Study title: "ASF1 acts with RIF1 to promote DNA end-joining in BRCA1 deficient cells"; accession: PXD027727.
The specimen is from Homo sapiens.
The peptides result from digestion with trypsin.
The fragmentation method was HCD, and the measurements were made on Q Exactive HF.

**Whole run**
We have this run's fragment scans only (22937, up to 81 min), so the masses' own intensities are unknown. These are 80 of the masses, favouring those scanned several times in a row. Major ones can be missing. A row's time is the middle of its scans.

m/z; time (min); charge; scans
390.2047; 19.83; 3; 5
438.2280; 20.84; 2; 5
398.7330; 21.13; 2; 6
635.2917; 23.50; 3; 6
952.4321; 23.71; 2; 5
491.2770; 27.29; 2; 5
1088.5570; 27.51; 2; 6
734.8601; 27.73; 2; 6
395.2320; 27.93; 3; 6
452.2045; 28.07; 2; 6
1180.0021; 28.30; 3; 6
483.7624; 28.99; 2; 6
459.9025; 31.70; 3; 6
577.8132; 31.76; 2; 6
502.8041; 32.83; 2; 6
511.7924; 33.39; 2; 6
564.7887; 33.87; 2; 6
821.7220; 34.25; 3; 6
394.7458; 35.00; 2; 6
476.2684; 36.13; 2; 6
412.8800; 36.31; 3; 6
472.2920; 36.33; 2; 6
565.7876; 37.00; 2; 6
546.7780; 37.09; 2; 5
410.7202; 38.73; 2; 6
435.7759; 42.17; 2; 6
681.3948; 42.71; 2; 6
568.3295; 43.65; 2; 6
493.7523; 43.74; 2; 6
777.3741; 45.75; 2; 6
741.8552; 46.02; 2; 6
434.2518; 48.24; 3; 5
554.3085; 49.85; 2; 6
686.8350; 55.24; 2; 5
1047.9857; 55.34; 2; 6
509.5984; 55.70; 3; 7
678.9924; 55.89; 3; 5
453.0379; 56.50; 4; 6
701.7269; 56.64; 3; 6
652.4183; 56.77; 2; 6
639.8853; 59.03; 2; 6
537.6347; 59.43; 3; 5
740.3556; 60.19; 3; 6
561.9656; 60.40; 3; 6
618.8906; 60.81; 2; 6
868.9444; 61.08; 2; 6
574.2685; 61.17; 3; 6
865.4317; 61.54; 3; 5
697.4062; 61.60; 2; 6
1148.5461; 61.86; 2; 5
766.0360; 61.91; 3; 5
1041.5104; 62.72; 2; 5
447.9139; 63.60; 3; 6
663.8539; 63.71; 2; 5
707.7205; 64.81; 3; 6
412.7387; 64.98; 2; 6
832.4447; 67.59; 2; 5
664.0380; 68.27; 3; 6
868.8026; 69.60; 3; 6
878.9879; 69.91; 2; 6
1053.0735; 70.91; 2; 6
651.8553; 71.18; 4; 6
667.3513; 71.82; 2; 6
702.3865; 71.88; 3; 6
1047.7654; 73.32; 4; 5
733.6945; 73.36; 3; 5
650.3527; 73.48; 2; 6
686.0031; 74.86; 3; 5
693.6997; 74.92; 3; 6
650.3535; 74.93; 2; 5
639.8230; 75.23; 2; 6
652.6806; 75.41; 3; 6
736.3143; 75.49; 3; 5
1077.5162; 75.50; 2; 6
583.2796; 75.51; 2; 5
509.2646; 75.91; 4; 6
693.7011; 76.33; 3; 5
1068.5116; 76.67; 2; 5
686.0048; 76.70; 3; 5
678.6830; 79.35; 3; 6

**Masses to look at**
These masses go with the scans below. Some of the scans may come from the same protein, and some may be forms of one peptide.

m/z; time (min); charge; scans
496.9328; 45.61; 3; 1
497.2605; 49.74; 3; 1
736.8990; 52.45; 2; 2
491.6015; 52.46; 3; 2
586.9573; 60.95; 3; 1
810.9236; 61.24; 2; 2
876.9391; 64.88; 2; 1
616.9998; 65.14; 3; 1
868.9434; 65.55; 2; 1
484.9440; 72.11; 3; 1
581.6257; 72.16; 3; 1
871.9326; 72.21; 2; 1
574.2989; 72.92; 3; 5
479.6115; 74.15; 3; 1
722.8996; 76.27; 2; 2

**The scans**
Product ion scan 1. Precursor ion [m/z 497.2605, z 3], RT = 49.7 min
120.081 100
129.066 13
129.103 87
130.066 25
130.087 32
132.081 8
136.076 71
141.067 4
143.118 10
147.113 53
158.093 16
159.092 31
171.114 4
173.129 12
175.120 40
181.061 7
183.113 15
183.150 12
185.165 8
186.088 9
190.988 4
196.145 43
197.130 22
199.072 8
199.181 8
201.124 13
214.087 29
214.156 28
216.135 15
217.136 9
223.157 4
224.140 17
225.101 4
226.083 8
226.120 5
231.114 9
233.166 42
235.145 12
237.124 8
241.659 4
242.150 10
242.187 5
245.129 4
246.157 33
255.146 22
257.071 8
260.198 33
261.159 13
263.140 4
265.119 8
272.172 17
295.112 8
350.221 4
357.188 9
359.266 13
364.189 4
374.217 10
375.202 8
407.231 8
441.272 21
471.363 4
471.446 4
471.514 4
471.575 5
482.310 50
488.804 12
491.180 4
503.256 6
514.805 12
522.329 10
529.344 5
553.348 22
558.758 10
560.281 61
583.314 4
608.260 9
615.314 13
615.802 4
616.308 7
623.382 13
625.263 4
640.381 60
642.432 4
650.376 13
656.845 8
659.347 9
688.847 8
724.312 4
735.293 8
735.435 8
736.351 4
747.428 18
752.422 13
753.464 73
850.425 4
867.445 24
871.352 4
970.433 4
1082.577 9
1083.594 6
Fragment ions: 147.113 -> y1 +K; 260.198 -> y2 +L; 359.266 -> y3 +V; 522.329 -> y4 +Y; 623.382 -> y5 +T; 752.422 -> y6 +E; 867.445 -> y7 +N(deam); 1082.577 -> y9 +SK; 615.314 -> y10(2+) +M(ox); 688.847 -> y11(2+) +F; 261.159 -> b2 +LF; 129.103 -> y1-18; 130.087 -> y1-17; 242.187 -> y2-18; 850.425 -> y7-17; 583.314 -> y10-64(2+); 656.845 -> y11-64(2+); 233.166 -> a2; 364.189 -> internal TYV; 120.081 -> imm(F); 136.076 -> imm(Y)
Rank 1: LFM(ox)SKN(deam)ETYVLK
Match probability: 99%
Other candidates: none in contention

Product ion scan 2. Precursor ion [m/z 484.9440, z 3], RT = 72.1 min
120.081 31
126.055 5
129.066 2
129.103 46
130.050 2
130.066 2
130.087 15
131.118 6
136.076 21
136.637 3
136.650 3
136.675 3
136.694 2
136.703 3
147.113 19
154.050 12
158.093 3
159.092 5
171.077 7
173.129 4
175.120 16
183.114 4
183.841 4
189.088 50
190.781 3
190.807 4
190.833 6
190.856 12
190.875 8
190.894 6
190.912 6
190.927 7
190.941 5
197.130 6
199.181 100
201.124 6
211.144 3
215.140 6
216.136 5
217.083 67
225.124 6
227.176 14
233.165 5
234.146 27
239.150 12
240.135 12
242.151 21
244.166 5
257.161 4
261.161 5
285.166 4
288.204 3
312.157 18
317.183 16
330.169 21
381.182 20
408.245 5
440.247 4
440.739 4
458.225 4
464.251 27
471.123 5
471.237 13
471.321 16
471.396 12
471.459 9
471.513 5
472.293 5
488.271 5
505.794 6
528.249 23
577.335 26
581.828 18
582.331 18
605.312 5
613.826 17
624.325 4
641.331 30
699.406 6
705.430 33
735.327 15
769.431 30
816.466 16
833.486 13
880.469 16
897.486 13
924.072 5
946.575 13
Fragment ions: 147.113 -> y1 +K; 234.146 -> y2 +S; 381.182 -> y3 +M(ox); 528.249 -> y4 +F; 641.331 -> y5 +L; 769.431 -> y6 +K; 897.486 -> y7 +Q; 505.794 -> y8(2+) +L; 613.826 -> y10(2+) +SE; 227.176 -> b2 +LI; 129.103 -> y1-18; 130.087 -> y1-17; 216.136 -> y2-18; 317.183 -> y3-64; 464.251 -> y4-64; 577.335 -> y5-64; 705.430 -> y6-64; 833.486 -> y7-64; 880.469 -> y7-17; 440.247 -> y7-18(2+); 440.739 -> y7-17(2+); 946.575 -> y8-64; 581.828 -> y10-64(2+); 605.312 -> y10-17(2+); 199.181 -> a2; 312.157 -> internal ISE-18; 330.169 -> internal ISE; 458.225 -> internal SELQ; 120.081 -> imm(F); 582.331 -> y10-64(2+) isotope
Rank 1: LISELQKLFM(ox)SK
Match probability: 99%
Other candidates: none in contention

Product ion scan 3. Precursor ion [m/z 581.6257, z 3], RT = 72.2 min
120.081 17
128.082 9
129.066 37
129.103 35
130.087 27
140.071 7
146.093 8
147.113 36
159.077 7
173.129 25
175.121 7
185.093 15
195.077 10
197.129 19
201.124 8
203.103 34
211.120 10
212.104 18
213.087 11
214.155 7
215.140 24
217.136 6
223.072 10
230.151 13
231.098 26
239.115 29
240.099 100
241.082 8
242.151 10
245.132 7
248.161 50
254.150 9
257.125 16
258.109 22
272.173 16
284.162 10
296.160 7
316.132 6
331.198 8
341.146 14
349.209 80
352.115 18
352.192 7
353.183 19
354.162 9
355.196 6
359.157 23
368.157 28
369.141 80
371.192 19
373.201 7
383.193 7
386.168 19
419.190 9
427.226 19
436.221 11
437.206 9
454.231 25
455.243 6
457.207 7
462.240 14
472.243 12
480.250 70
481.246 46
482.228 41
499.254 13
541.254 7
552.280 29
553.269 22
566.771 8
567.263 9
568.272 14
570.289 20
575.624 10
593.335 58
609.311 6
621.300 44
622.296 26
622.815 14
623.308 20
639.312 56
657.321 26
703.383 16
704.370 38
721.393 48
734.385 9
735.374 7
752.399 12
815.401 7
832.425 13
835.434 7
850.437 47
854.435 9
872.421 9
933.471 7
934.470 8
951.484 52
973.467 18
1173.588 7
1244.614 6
Fragment ions: 147.113 -> y1 +K; 248.161 -> y2 +T; 349.209 -> y3 +T; 480.250 -> y4 +M; 593.335 -> y5 +L; 721.393 -> y6 +Q; 872.421 -> y7 +E(na); 973.467 -> y8 +T; 1173.588 -> y10 +SI; 1244.614 -> y11 +A; 622.815 -> y11(2+); 257.125 -> b2 +QQ; 386.168 -> b3 +E; 499.254 -> b4 +I; 570.289 -> b5 +A; 657.321 -> b6 +S; 129.103 -> y1-18; 130.087 -> y1-17; 230.151 -> y2-18; 331.198 -> y3-18; 462.240 -> y4-18; 703.383 -> y6-18; 704.370 -> y6-17; 352.192 -> y6-18(2+); 239.115 -> b2-18; 240.099 -> b2-17; 368.157 -> b3-18; 369.141 -> b3-17; 481.246 -> b4-18; 482.228 -> b4-17; 552.280 -> b5-18; 553.269 -> b5-17; 639.312 -> b6-18; 752.399 -> b7-18; 854.435 -> b8-17; 575.624 -> prec-18(3+); 159.077 -> internal AS; 173.129 -> internal SI-28; 185.093 -> internal TT-18; 197.129 -> internal IT-18; 201.124 -> internal SI; 203.103 -> internal TT; 214.155 -> internal QL-28; 215.140 -> internal IT; 217.136 -> internal LM-28; 242.151 -> internal QL; 245.132 -> internal LM; 258.109 -> internal QE; 353.183 -> internal QEI-18; 371.192 -> internal QEI
Rank 1: QQEIASITEQLMTTK and a sodium ion in place of a proton (+21.982 Da), position not fixed by the fragments
Match probability: 90%
Other candidates: none in contention

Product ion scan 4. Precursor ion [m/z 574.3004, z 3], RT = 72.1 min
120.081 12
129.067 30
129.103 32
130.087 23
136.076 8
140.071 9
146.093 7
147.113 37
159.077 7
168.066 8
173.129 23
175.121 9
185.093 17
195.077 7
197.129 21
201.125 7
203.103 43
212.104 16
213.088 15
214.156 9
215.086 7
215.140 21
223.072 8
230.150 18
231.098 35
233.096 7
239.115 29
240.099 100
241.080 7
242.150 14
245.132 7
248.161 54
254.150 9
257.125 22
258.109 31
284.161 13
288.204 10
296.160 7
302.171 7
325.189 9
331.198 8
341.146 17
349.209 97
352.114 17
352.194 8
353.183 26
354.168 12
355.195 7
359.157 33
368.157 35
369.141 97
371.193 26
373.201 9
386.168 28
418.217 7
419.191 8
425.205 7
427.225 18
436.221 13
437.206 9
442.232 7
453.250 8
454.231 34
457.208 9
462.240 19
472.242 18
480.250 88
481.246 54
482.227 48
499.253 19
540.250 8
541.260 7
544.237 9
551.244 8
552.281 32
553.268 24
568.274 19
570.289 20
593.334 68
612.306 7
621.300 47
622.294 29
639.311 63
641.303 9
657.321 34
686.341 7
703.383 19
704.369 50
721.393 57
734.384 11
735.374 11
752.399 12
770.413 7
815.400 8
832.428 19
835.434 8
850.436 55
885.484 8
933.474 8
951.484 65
Against scan 3, the neutral mass is about 21.98 Da lighter. The peaks in common include scan 3's b5, b6, y1, y2, y3, y4, y5 and y6. Shifted by that mass: scan 3's y7 to 850.436, y8 to 951.484.
Fragment ions: 147.113 -> y1 +K; 248.161 -> y2 +T; 349.209 -> y3 +T; 480.250 -> y4 +M; 593.334 -> y5 +L; 721.393 -> y6 +Q; 850.436 -> y7 +E; 951.484 -> y8 +T; 257.125 -> b2 +QQ; 386.168 -> b3 +E; 499.253 -> b4 +I; 570.289 -> b5 +A; 657.321 -> b6 +S; 770.413 -> b7 +I; 129.103 -> y1-18; 130.087 -> y1-17; 230.150 -> y2-18; 331.198 -> y3-18; 462.240 -> y4-18; 703.383 -> y6-18; 704.369 -> y6-17; 352.194 -> y6-18(2+); 832.428 -> y7-18; 933.474 -> y8-18; 239.115 -> b2-18; 240.099 -> b2-17; 368.157 -> b3-18; 369.141 -> b3-17; 481.246 -> b4-18; 482.227 -> b4-17; 552.281 -> b5-18; 553.268 -> b5-17; 639.311 -> b6-18; 752.399 -> b7-18; 159.077 -> internal AS; 173.129 -> internal SI-28; 185.093 -> internal TT-18; 197.129 -> internal IT-18; 201.125 -> internal SI; 203.103 -> internal TT; 213.088 -> internal TE-18; 214.156 -> internal QL-28; 215.086 -> internal MT-18; 215.140 -> internal IT; 231.098 -> internal TE; 233.096 -> internal MT; 242.150 -> internal QL; 245.132 -> internal LM; 258.109 -> internal QE; 284.161 -> internal SIT-18; 302.171 -> internal SIT; 341.146 -> internal TEQ-18; 353.183 -> internal QEI-18; 359.157 -> internal TEQ; 371.193 -> internal QEI; 442.232 -> internal QEIA; 472.242 -> internal ITEQ
Rank 1: QQEIASITEQLMTTK
Match probability: 99%
Other candidates: none in contention

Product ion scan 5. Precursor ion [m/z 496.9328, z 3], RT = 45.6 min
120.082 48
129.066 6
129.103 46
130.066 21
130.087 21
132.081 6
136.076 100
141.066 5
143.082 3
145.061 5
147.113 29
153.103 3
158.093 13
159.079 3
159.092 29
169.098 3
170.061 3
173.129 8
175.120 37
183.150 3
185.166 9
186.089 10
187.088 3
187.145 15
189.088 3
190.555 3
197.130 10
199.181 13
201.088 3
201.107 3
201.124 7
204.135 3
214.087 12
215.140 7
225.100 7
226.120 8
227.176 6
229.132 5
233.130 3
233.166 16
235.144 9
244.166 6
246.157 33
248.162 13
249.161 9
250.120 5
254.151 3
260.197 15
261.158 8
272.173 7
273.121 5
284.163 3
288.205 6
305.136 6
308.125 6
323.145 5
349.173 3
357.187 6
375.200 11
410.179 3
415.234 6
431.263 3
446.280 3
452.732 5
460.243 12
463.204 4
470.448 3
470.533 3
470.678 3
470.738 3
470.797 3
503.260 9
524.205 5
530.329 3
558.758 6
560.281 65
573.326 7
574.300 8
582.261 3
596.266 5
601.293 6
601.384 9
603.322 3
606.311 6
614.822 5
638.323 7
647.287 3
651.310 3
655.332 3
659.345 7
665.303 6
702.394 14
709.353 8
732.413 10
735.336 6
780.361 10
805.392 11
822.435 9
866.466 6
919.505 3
Relative to scan 1, the neutral mass is about 0.98 Da lighter. Shared peaks include scan 1's b2, y1 and y2. Moved by the same mass, divided by the ion's charge: that scan's y7 to 866.466, y10(2+) to 614.822.
Fragment ions: 147.113 -> y1 +K; 260.197 -> y2 +L; 866.466 -> y7; 614.822 -> y10(2+) +M(ox)SK; 261.158 -> b2 +LF; 129.103 -> y1-18; 130.087 -> y1-17; 606.311 -> y10-17(2+); 233.166 -> a2; 120.082 -> imm(F); 136.076 -> imm(Y)
Rank 1: LFM(ox)SKNETYVLK
Match probability: 90%
Other candidates: none in contention

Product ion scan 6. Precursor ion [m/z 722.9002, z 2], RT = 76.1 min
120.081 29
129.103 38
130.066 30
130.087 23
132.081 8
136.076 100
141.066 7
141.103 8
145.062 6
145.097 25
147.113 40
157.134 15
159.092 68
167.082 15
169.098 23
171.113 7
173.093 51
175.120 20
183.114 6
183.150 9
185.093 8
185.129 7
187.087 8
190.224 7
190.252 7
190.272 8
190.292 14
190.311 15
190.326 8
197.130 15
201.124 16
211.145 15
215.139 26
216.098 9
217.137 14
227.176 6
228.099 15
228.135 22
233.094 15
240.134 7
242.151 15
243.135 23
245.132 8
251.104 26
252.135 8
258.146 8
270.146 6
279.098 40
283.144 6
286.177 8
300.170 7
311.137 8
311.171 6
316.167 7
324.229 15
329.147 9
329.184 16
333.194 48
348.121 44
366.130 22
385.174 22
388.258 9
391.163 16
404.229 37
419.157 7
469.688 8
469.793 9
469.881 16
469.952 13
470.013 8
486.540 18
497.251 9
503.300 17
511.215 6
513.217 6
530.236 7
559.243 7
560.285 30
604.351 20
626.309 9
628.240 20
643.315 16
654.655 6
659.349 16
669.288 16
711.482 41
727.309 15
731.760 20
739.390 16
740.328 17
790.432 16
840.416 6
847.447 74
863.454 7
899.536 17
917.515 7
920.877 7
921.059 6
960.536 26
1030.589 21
Fragment ions: 147.113 -> y1 +K; 388.258 -> y3 +LQ; 711.482 -> y6 +PLL; 899.536 -> y8 +GM; 1030.589 -> y9 +M; 173.093 -> b2 +TA; 286.177 -> b3 +L; 129.103 -> y1-18; 130.087 -> y1-17; 258.146 -> y2-17; 145.097 -> a2
Rank 1: TALEMGMPLLLQK
Match probability: 85%
Other candidates: none in contention

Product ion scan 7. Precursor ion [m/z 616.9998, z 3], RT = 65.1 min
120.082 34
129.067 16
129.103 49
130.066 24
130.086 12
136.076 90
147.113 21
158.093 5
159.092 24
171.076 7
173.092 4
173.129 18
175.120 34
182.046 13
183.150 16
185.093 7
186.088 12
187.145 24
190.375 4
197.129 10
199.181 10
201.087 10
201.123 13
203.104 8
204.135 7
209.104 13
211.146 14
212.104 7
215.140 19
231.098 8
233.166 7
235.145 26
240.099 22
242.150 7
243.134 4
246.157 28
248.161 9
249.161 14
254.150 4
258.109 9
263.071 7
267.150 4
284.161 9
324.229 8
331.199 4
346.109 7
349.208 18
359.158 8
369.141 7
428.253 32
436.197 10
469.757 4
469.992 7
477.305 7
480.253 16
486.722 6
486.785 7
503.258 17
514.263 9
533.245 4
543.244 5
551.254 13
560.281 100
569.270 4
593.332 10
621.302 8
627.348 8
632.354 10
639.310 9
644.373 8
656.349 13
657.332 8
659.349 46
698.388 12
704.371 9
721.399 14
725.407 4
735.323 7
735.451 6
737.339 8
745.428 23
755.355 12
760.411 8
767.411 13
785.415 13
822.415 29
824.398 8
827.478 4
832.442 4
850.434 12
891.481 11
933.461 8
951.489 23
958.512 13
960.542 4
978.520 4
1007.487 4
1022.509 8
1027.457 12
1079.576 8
Relative to scan 4, the neutral mass is about 128.10 Da heavier. The peaks in common include that scan's y1, y2, y3, y4, y5, y6, y7 and y8. Shifted by that mass: scan 4's b3 to 514.263 (b4 here), b4 to 627.348 (b5 here), b5 to 698.388 (b6 here), b6 to 785.415 (b7 here).
Fragment ions: 147.113 -> y1 +K; 248.161 -> y2 +T; 349.208 -> y3 +T; 480.253 -> y4 +M; 593.332 -> y5 +L; 721.399 -> y6 +Q; 850.434 -> y7 +E; 951.489 -> y8 +T; 514.263 -> b4; 627.348 -> b5 +I; 698.388 -> b6 +A; 785.415 -> b7 +S; 129.103 -> y1-18; 130.086 -> y1-17; 331.199 -> y3-18; 704.371 -> y6-17; 933.461 -> y8-18; 659.349 -> y12-18(2+); 767.411 -> b7-18
Rank 1: KQQEIASITEQLMTTK
Match probability: 99%
Other candidates: none in contention

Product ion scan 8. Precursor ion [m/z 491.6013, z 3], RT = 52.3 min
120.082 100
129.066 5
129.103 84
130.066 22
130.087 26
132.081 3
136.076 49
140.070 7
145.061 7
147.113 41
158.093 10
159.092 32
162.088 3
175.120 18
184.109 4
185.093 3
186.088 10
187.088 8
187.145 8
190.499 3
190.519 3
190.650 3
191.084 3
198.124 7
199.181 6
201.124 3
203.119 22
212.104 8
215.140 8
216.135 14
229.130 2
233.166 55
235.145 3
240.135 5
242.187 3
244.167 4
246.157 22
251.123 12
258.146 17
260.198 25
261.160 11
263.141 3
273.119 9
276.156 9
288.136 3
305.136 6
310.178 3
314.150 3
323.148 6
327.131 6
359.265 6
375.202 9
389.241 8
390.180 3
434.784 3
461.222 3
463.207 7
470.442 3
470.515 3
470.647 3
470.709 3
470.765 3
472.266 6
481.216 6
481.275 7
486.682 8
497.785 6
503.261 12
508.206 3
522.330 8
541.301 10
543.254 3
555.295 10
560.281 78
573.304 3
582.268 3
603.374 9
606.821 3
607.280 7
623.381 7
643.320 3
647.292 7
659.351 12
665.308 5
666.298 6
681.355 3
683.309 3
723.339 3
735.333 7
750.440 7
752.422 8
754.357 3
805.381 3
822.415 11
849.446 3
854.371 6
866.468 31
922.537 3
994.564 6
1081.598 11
Compared with scan 5, the neutral mass is about 15.99 Da lighter. The peaks in common include that scan's b2, y1, y2 and y7. Moved by the same mass, divided by the ion's charge: that scan's y10(2+) to 606.821.
Fragment ions: 147.113 -> y1 +K; 260.198 -> y2 +L; 359.265 -> y3 +V; 522.330 -> y4 +Y; 623.381 -> y5 +T; 752.422 -> y6 +E; 866.468 -> y7 +N; 994.564 -> y8 +K; 497.785 -> y8(2+); 1081.598 -> y9 +S; 541.301 -> y9(2+); 606.821 -> y10(2+) +M; 261.160 -> b2 +LF; 129.103 -> y1-18; 130.087 -> y1-17; 242.187 -> y2-18; 849.446 -> y7-17; 461.222 -> b4-18; 233.166 -> a2; 508.206 -> internal NETY; 120.082 -> imm(F); 136.076 -> imm(Y)
Rank 1: LFMSKNETYVLK
Match probability: 99%
Other candidates: none in contention
Likely interfering peptide: NAHSATTWSGQYVGGAEAR, charge 4, m/z 491.48; its peaks: 175.120 -> y1; 186.088 -> b2; 246.157 -> y2; 323.148 -> b3; 375.202 -> y3; 481.216 -> b5; 503.261 -> y5; 560.281 -> y6; 582.268 -> b6; 659.351 -> y7; 683.309 -> b7; 822.415 -> y8

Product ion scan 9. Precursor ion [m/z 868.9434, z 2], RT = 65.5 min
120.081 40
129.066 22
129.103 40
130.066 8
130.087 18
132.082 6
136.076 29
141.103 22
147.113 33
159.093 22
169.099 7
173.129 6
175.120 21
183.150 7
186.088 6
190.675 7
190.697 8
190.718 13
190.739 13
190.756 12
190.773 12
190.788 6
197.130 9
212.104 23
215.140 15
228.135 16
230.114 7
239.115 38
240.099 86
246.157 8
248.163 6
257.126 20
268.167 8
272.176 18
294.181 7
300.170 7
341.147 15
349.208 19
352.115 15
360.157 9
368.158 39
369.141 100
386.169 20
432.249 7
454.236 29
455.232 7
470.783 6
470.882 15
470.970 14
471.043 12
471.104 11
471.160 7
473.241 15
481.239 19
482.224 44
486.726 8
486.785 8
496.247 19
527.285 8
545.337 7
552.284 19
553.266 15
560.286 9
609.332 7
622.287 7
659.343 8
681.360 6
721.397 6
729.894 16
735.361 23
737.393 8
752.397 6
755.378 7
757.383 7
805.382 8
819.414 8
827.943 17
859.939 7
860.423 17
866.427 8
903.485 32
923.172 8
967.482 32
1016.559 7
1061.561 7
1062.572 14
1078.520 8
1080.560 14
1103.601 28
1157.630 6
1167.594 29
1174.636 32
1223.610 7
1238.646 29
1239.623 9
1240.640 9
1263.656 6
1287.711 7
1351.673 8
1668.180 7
Compared with scan 4, this peptide measures about 15.99 Da heavier. The peaks in common include scan 4's b2, b3, y1, y2 and y3. Shifted by that mass: scan 4's y4 to 496.247, y5 to 609.332, y6 to 737.393, y7 to 866.427, y8 to 967.482.
Fragment ions: 147.113 -> y1 +K; 248.163 -> y2 +T; 349.208 -> y3 +T; 496.247 -> y4 +M(ox); 609.332 -> y5 +L; 737.393 -> y6 +Q; 866.427 -> y7 +E; 967.482 -> y8 +T; 1080.560 -> y9 +I; 1167.594 -> y10 +S; 1238.646 -> y11 +A; 257.126 -> b2 +QQ; 386.169 -> b3 +E; 129.103 -> y1-18; 130.087 -> y1-17; 432.249 -> y4-64; 903.485 -> y8-64; 1062.572 -> y9-18; 1103.601 -> y10-64; 1174.636 -> y11-64; 239.115 -> b2-18; 240.099 -> b2-17; 368.158 -> b3-18; 369.141 -> b3-17; 481.239 -> b4-18; 482.224 -> b4-17; 552.284 -> b5-18; 553.266 -> b5-17; 752.397 -> b7-18; 859.939 -> prec-18(2+); 860.423 -> prec-17(2+); 197.130 -> internal IT-18; 215.140 -> internal IT
Rank 1: QQEIASITEQLM(ox)TTK
Match probability: 99%
Other candidates: none in contention

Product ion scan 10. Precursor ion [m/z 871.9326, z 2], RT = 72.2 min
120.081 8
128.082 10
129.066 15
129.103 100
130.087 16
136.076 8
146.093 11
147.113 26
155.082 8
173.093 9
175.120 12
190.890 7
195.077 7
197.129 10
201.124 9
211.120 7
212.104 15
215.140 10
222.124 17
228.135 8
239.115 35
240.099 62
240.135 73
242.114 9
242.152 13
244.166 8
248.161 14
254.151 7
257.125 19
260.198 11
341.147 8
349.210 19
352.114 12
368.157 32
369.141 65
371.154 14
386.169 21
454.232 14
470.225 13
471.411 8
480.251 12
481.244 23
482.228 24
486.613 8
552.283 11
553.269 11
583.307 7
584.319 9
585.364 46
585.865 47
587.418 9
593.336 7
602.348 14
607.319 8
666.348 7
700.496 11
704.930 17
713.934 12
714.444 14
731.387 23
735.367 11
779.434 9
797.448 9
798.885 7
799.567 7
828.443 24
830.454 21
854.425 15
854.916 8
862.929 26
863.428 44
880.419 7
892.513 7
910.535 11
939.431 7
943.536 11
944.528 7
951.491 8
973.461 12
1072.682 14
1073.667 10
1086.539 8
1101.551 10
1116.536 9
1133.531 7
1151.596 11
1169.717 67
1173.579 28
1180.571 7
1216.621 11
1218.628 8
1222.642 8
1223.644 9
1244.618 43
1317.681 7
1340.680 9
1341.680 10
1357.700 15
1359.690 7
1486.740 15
Same neutral mass as scan 3, in a different charge state and at about the same time. The peaks in common include that scan's y1, y2, y3, y4, y5, y8, y10 and y11.
Fragment ions: 147.113 -> y1 +K; 248.161 -> y2 +T; 349.210 -> y3 +T; 480.251 -> y4 +M; 593.336 -> y5 +L; 973.461 -> y8 +TE(na)Q; 1086.539 -> y9 +I; 1173.579 -> y10 +S; 1244.618 -> y11 +A; 1357.700 -> y12 +I; 1486.740 -> y13 +E; 257.125 -> b2 +QQ; 386.169 -> b3 +E; 129.103 -> y1-18; 130.087 -> y1-17; 1340.680 -> y12-17; 735.367 -> y13-17(2+); 239.115 -> b2-18; 240.099 -> b2-17; 368.157 -> b3-18; 369.141 -> b3-17; 481.244 -> b4-18; 482.228 -> b4-17; 552.283 -> b5-18; 553.269 -> b5-17; 854.425 -> b8-17; 862.929 -> prec-18(2+); 863.428 -> prec-17(2+); 1341.680 -> y12-17 isotope
Rank 1: QQEIASITEQLMTTK with a sodium ion in place of a proton (+21.982 Da); the site is not settled
Match probability: 90%
Other candidates: none in contention

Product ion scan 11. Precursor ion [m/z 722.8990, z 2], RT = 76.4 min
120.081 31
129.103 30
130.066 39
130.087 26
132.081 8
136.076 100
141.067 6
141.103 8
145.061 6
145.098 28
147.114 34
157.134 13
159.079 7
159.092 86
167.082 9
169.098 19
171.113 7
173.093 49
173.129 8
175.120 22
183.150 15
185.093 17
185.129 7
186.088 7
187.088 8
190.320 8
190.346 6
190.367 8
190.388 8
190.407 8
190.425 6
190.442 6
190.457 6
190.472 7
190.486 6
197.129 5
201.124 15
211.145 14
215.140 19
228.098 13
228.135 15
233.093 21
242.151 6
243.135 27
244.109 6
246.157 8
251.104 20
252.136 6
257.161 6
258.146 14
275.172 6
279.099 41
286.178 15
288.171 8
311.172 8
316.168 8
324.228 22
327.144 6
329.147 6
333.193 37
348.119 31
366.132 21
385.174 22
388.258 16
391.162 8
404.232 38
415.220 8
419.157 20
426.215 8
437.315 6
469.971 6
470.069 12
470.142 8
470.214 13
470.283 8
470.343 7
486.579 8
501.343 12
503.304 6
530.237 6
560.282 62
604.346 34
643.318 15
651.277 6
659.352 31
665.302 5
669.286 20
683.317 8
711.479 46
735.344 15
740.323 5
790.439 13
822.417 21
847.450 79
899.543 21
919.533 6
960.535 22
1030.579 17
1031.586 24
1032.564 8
Same precursor as scan 6 and at about the same time. Shared peaks include that scan's b2, b3, y1, y3, y6, y8 and y9.
Fragment ions: 147.114 -> y1 +K; 275.172 -> y2 +Q; 388.258 -> y3 +L; 501.343 -> y4 +L; 711.479 -> y6 +PL; 899.543 -> y8 +GM; 1030.579 -> y9 +M; 173.093 -> b2 +TA; 286.178 -> b3 +L; 415.220 -> b4 +E; 129.103 -> y1-18; 130.087 -> y1-17; 257.161 -> y2-18; 258.146 -> y2-17; 145.098 -> a2
Rank 1: TALEMGMPLLLQK
Match probability: 99%
Other candidates: none in contention

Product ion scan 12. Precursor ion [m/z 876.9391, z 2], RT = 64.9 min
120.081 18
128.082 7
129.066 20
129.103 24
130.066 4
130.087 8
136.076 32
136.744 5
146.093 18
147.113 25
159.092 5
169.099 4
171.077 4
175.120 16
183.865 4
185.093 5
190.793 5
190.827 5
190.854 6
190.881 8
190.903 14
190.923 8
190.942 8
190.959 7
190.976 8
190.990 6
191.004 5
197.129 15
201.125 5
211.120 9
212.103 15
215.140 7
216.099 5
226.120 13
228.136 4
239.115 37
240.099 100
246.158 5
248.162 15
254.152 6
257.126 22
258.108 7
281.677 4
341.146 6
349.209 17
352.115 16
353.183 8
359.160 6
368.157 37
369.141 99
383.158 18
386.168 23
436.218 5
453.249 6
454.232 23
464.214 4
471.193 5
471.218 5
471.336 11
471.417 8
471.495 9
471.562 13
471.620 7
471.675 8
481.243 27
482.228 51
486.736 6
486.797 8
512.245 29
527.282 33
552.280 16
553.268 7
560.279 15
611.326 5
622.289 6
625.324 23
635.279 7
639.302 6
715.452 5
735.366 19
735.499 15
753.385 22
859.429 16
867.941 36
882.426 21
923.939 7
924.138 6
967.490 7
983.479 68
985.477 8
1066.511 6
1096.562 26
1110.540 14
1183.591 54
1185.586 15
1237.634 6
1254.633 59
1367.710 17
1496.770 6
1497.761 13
Relative to scan 4, the neutral mass is about 31.98 Da heavier. Recurring here: scan 4's b2, b3, y1, y2 and y3. Moved by the same mass: scan 4's y4 to 512.245, y5 to 625.324, y6 to 753.385, y7 to 882.426, y8 to 983.479.
Fragment ions: 147.113 -> y1 +K; 248.162 -> y2 +T; 349.209 -> y3 +T; 512.245 -> y4 +M(diox); 625.324 -> y5 +L; 753.385 -> y6 +Q; 882.426 -> y7 +E; 983.479 -> y8 +T; 1096.562 -> y9 +I; 1183.591 -> y10 +S; 1254.633 -> y11 +A; 1367.710 -> y12 +I; 1496.770 -> y13 +E; 257.126 -> b2 +QQ; 386.168 -> b3 +E; 129.103 -> y1-18; 130.087 -> y1-17; 735.366 -> y6-18; 239.115 -> b2-18; 240.099 -> b2-17; 368.157 -> b3-18; 369.141 -> b3-17; 481.243 -> b4-18; 482.228 -> b4-17; 552.280 -> b5-18; 553.268 -> b5-17; 1110.540 -> b10-18; 867.941 -> prec-18(2+); 197.129 -> internal IT-18; 201.125 -> internal SI; 215.140 -> internal IT; 258.108 -> internal QE; 341.146 -> internal TEQ-18; 359.160 -> internal TEQ
Rank 1: QQEIASITEQLM(diox)TTK
Match probability: 90%
Other candidates: none in contention

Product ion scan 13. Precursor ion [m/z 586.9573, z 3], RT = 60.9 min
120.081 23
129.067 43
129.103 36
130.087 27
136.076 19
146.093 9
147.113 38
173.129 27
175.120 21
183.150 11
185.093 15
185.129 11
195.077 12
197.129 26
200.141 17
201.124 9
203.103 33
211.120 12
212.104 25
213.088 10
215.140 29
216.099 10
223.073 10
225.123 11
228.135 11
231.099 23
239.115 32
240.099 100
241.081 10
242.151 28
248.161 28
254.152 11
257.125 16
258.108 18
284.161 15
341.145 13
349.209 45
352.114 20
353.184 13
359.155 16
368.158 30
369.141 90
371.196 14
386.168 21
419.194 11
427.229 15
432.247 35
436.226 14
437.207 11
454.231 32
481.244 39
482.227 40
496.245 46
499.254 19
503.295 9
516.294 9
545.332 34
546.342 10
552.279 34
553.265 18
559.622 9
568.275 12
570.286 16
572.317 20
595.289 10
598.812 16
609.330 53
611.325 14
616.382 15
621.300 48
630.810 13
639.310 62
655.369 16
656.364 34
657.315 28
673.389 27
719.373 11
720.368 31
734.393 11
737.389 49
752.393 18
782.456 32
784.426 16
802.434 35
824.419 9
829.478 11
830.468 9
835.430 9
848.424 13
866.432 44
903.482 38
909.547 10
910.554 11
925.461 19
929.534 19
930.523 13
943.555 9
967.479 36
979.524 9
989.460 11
Against scan 3, the neutral mass is about 15.99 Da heavier. Shared peaks include that scan's b2, b3, b4, b5, b6, y1, y2 and y3. Shifted by that mass, divided by the ion's charge: scan 3's y4 to 496.245, y5 to 609.330, y6 to 737.389, y8 to 989.460, y11(2+) to 630.810.
Fragment ions: 147.113 -> y1 +K; 248.161 -> y2 +T; 349.209 -> y3 +T; 496.245 -> y4 +M(ox); 609.330 -> y5 +L; 737.389 -> y6 +Q; 989.460 -> y8 +TE(na); 595.289 -> y10(2+) +SI; 630.810 -> y11(2+) +A; 257.125 -> b2 +QQ; 386.168 -> b3 +E; 499.254 -> b4 +I; 570.286 -> b5 +A; 657.315 -> b6 +S; 129.103 -> y1-18; 130.087 -> y1-17; 432.247 -> y4-64; 545.332 -> y5-64; 673.389 -> y6-64; 719.373 -> y6-18; 720.368 -> y6-17; 824.419 -> y7-64; 925.461 -> y8-64; 598.812 -> y11-64(2+); 239.115 -> b2-18; 240.099 -> b2-17; 368.158 -> b3-18; 369.141 -> b3-17; 481.244 -> b4-18; 482.227 -> b4-17; 552.279 -> b5-18; 553.265 -> b5-17; 639.310 -> b6-18; 752.393 -> b7-18; 173.129 -> internal SI-28; 185.093 -> internal TT-18; 185.129 -> internal IA; 197.129 -> internal IT-18; 201.124 -> internal SI; 203.103 -> internal TT; 215.140 -> internal IT; 242.151 -> internal QL; 258.108 -> internal QE; 353.184 -> internal QEI-18; 371.196 -> internal QEI
Rank 1: QQEIASITEQLM(ox)TTK plus a sodium ion in place of a proton (+21.982 Da), site not determined
Match probability: 90%
Other candidates: none in contention

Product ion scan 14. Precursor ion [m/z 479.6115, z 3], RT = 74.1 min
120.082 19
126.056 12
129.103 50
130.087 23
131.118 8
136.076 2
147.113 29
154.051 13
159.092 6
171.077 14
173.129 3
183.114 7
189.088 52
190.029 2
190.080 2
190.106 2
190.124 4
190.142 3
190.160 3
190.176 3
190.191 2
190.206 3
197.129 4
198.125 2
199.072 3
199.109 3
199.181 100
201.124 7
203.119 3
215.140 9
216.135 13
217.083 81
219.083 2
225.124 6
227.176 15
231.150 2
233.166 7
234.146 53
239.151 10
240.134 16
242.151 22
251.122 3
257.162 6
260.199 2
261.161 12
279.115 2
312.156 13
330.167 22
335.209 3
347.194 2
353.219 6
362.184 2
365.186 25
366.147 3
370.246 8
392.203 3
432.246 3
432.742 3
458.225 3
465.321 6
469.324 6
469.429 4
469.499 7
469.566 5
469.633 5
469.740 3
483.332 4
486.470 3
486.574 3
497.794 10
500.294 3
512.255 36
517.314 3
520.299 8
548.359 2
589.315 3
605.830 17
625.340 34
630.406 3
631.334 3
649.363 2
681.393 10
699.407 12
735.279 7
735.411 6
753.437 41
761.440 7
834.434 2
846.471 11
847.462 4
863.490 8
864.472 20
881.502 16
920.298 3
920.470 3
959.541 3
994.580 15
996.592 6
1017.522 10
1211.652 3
Compared with scan 2, this peptide measures about 16.00 Da lighter. Recurring here: scan 2's b2, y1 and y2. Shifted by that mass: that scan's y3 to 365.186, y4 to 512.255, y5 to 625.340, y6 to 753.437, y7 to 881.502.
Fragment ions: 147.113 -> y1 +K; 234.146 -> y2 +S; 365.186 -> y3 +M; 512.255 -> y4 +F; 625.340 -> y5 +L; 753.437 -> y6 +K; 881.502 -> y7 +Q; 994.580 -> y8 +L; 497.794 -> y8(2+); 605.830 -> y10(2+) +SE; 227.176 -> b2 +LI; 129.103 -> y1-18; 130.087 -> y1-17; 216.135 -> y2-18; 863.490 -> y7-18; 864.472 -> y7-17; 432.246 -> y7-18(2+); 432.742 -> y7-17(2+); 199.181 -> a2; 173.129 -> internal IS-28; 183.114 -> internal IS-18; 189.088 -> internal SE-28; 199.072 -> internal SE-18; 201.124 -> internal IS; 217.083 -> internal SE; 219.083 -> internal MS; 233.166 -> internal LF-28; 242.151 -> internal LQ; 251.122 -> internal FM-28; 257.162 -> internal QK; 261.161 -> internal LF; 279.115 -> internal FM; 312.156 -> internal ISE-18; 330.167 -> internal ISE; 366.147 -> internal FMS; 370.246 -> internal LQK; 392.203 -> internal LFM; 458.225 -> internal SELQ; 483.332 -> internal LQKL; 517.314 -> internal QKLF; 520.299 -> internal KLFM; 120.082 -> imm(F)
Rank 1: LISELQKLFMSK
Match probability: 99%
Other candidates: none in contention

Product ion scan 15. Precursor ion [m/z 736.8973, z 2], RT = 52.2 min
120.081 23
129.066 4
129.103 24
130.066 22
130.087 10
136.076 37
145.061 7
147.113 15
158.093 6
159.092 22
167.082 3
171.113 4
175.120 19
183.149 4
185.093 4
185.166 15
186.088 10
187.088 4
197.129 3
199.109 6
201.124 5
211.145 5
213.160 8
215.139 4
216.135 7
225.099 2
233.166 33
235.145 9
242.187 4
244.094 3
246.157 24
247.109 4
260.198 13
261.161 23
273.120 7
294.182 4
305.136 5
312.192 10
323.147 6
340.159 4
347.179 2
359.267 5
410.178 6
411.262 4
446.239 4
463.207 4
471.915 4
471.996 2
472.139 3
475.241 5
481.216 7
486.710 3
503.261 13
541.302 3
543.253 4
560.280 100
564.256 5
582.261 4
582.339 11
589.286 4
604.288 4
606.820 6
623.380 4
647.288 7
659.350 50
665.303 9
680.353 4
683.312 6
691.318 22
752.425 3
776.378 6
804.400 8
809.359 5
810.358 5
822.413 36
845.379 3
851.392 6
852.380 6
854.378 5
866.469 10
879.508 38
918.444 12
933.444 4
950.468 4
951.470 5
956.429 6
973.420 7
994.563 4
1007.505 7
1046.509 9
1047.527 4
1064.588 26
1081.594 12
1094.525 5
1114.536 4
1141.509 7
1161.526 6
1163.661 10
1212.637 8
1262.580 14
The same neutral mass as scan 8, in a different charge state and at about the same time. Recurring here: that scan's y3, y5, y6, y7, y8, y9, y9(2+) and y10(2+).
Fragment ions: 147.113 -> y1 +K; 260.198 -> y2 +L; 359.267 -> y3 +V; 623.380 -> y5 +TY; 752.425 -> y6 +E; 866.469 -> y7 +N; 994.563 -> y8 +K; 1081.594 -> y9 +S; 541.302 -> y9(2+); 1212.637 -> y10 +M; 606.820 -> y10(2+); 680.353 -> y11(2+) +F; 261.161 -> b2 +LF; 951.470 -> b8; 1114.536 -> b9 +Y; 129.103 -> y1-18; 130.087 -> y1-17; 242.187 -> y2-18; 933.444 -> b8-18; 233.166 -> a2; 347.179 -> internal MSK; 120.081 -> imm(F); 136.076 -> imm(Y)
Rank 1: LFMSKNETYVLK
Match probability: 99%
Other candidates: none in contention
Likely interfering peptide: LVTDQNISENWR, charge 2, m/z 737.87; its peaks: 175.120 -> y1; 213.160 -> b2; 475.241 -> y3; 604.288 -> y4; 691.318 -> y5; 804.400 -> y6; 918.444 -> y7; 1046.509 -> y8; 1262.580 -> y10

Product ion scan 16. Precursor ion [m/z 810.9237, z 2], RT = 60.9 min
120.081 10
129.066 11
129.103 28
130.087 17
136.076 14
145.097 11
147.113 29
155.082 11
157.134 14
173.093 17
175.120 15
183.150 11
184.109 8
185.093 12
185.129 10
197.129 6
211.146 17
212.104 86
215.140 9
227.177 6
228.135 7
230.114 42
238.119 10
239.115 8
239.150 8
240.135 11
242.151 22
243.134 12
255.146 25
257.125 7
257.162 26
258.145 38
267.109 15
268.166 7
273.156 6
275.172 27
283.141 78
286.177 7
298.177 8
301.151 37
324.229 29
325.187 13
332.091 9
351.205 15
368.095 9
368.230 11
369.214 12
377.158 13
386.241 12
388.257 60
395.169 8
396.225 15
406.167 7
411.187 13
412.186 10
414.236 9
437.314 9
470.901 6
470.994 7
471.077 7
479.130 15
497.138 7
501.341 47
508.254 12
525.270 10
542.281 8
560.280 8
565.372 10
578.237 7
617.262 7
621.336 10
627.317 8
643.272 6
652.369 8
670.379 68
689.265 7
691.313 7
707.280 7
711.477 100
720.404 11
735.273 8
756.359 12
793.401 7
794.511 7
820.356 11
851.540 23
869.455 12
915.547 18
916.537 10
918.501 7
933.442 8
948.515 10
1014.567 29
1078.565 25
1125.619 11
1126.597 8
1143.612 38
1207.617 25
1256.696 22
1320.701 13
Compared with scan 6, the neutral mass is about 176.05 Da heavier. Shared peaks include that scan's y1, y3 and y6.
Fragment ions: 147.113 -> y1 +K; 275.172 -> y2 +Q; 388.257 -> y3 +L; 501.341 -> y4 +L; 711.477 -> y6 +PL; 1078.565 -> y9 +M(diox)GM(ox); 1207.617 -> y10 +E; 1320.701 -> y11 +L; 129.066 -> b2 +GA; 230.114 -> b3 +T; 301.151 -> b4 +A; 414.236 -> b5 +L; 129.103 -> y1-18; 130.087 -> y1-17; 257.162 -> y2-18; 258.145 -> y2-17; 794.511 -> y7-64; 851.540 -> y8-64; 1014.567 -> y9-64; 1143.612 -> y10-64; 1256.696 -> y11-64; 212.104 -> b3-18; 283.141 -> b4-18; 396.225 -> b5-18; 525.270 -> b6-18; 273.156 -> a4; 386.241 -> a5; 145.097 -> internal AT-28; 155.082 -> internal AT-18; 157.134 -> internal AL-28; 173.093 -> internal AT; 183.150 -> internal PL-28; 185.129 -> internal AL; 211.146 -> internal PL; 215.140 -> internal LE-28; 227.177 -> internal LL; 242.151 -> internal LQ; 243.134 -> internal LE; 268.166 -> internal TAL-18; 286.177 -> internal TAL; 324.229 -> internal PLL; 368.095 -> internal M(diox)GM(ox); 406.167 -> internal LEM(diox); 437.314 -> internal PLLL; 497.138 -> internal EM(diox)GM(ox); 565.372 -> internal PLLLQ
Rank 1: GATALEM(diox)GM(ox)PLLLQK
Match probability: 90%
Other candidates: none in contention

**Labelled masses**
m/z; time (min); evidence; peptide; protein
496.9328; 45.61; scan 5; LFM(ox)SKNETYVLK; RIF1
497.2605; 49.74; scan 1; LFM(ox)SKN(deam)ETYVLK; RIF1
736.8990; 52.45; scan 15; LFMSKNETYVLK; RIF1
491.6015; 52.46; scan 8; LFMSKNETYVLK; RIF1
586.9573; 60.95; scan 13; QQEIASITEQLM(ox)TTK + a sodium ion in place of a proton (+21.982 Da) (site open); RIF1
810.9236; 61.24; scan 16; GATALEM(diox)GM(ox)PLLLQK; RIF1
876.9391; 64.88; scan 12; QQEIASITEQLM(diox)TTK; RIF1
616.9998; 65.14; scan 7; KQQEIASITEQLMTTK; RIF1
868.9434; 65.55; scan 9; QQEIASITEQLM(ox)TTK; RIF1
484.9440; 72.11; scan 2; LISELQKLFM(ox)SK; RIF1
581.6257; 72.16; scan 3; QQEIASITEQLMTTK and a sodium ion in place of a proton (+21.982 Da), position not fixed by the fragments; RIF1
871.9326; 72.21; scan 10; QQEIASITEQLMTTK and a sodium ion in place of a proton (+21.982 Da), position not fixed by the fragments; RIF1
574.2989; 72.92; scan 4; QQEIASITEQLMTTK; RIF1
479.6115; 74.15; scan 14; LISELQKLFMSK; RIF1
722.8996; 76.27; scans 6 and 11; TALEMGMPLLLQK; RIF1

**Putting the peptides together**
- Scans 1, 2, 3, 4, 5, 6, 7, 8, 9, 10, 11, 12, 13, 14, 15 and 16: 6 peptides of Telomere-associated protein RIF1 (RIF1, Q5UIP0). These scans cover residues 203-251 of its 2472 residues.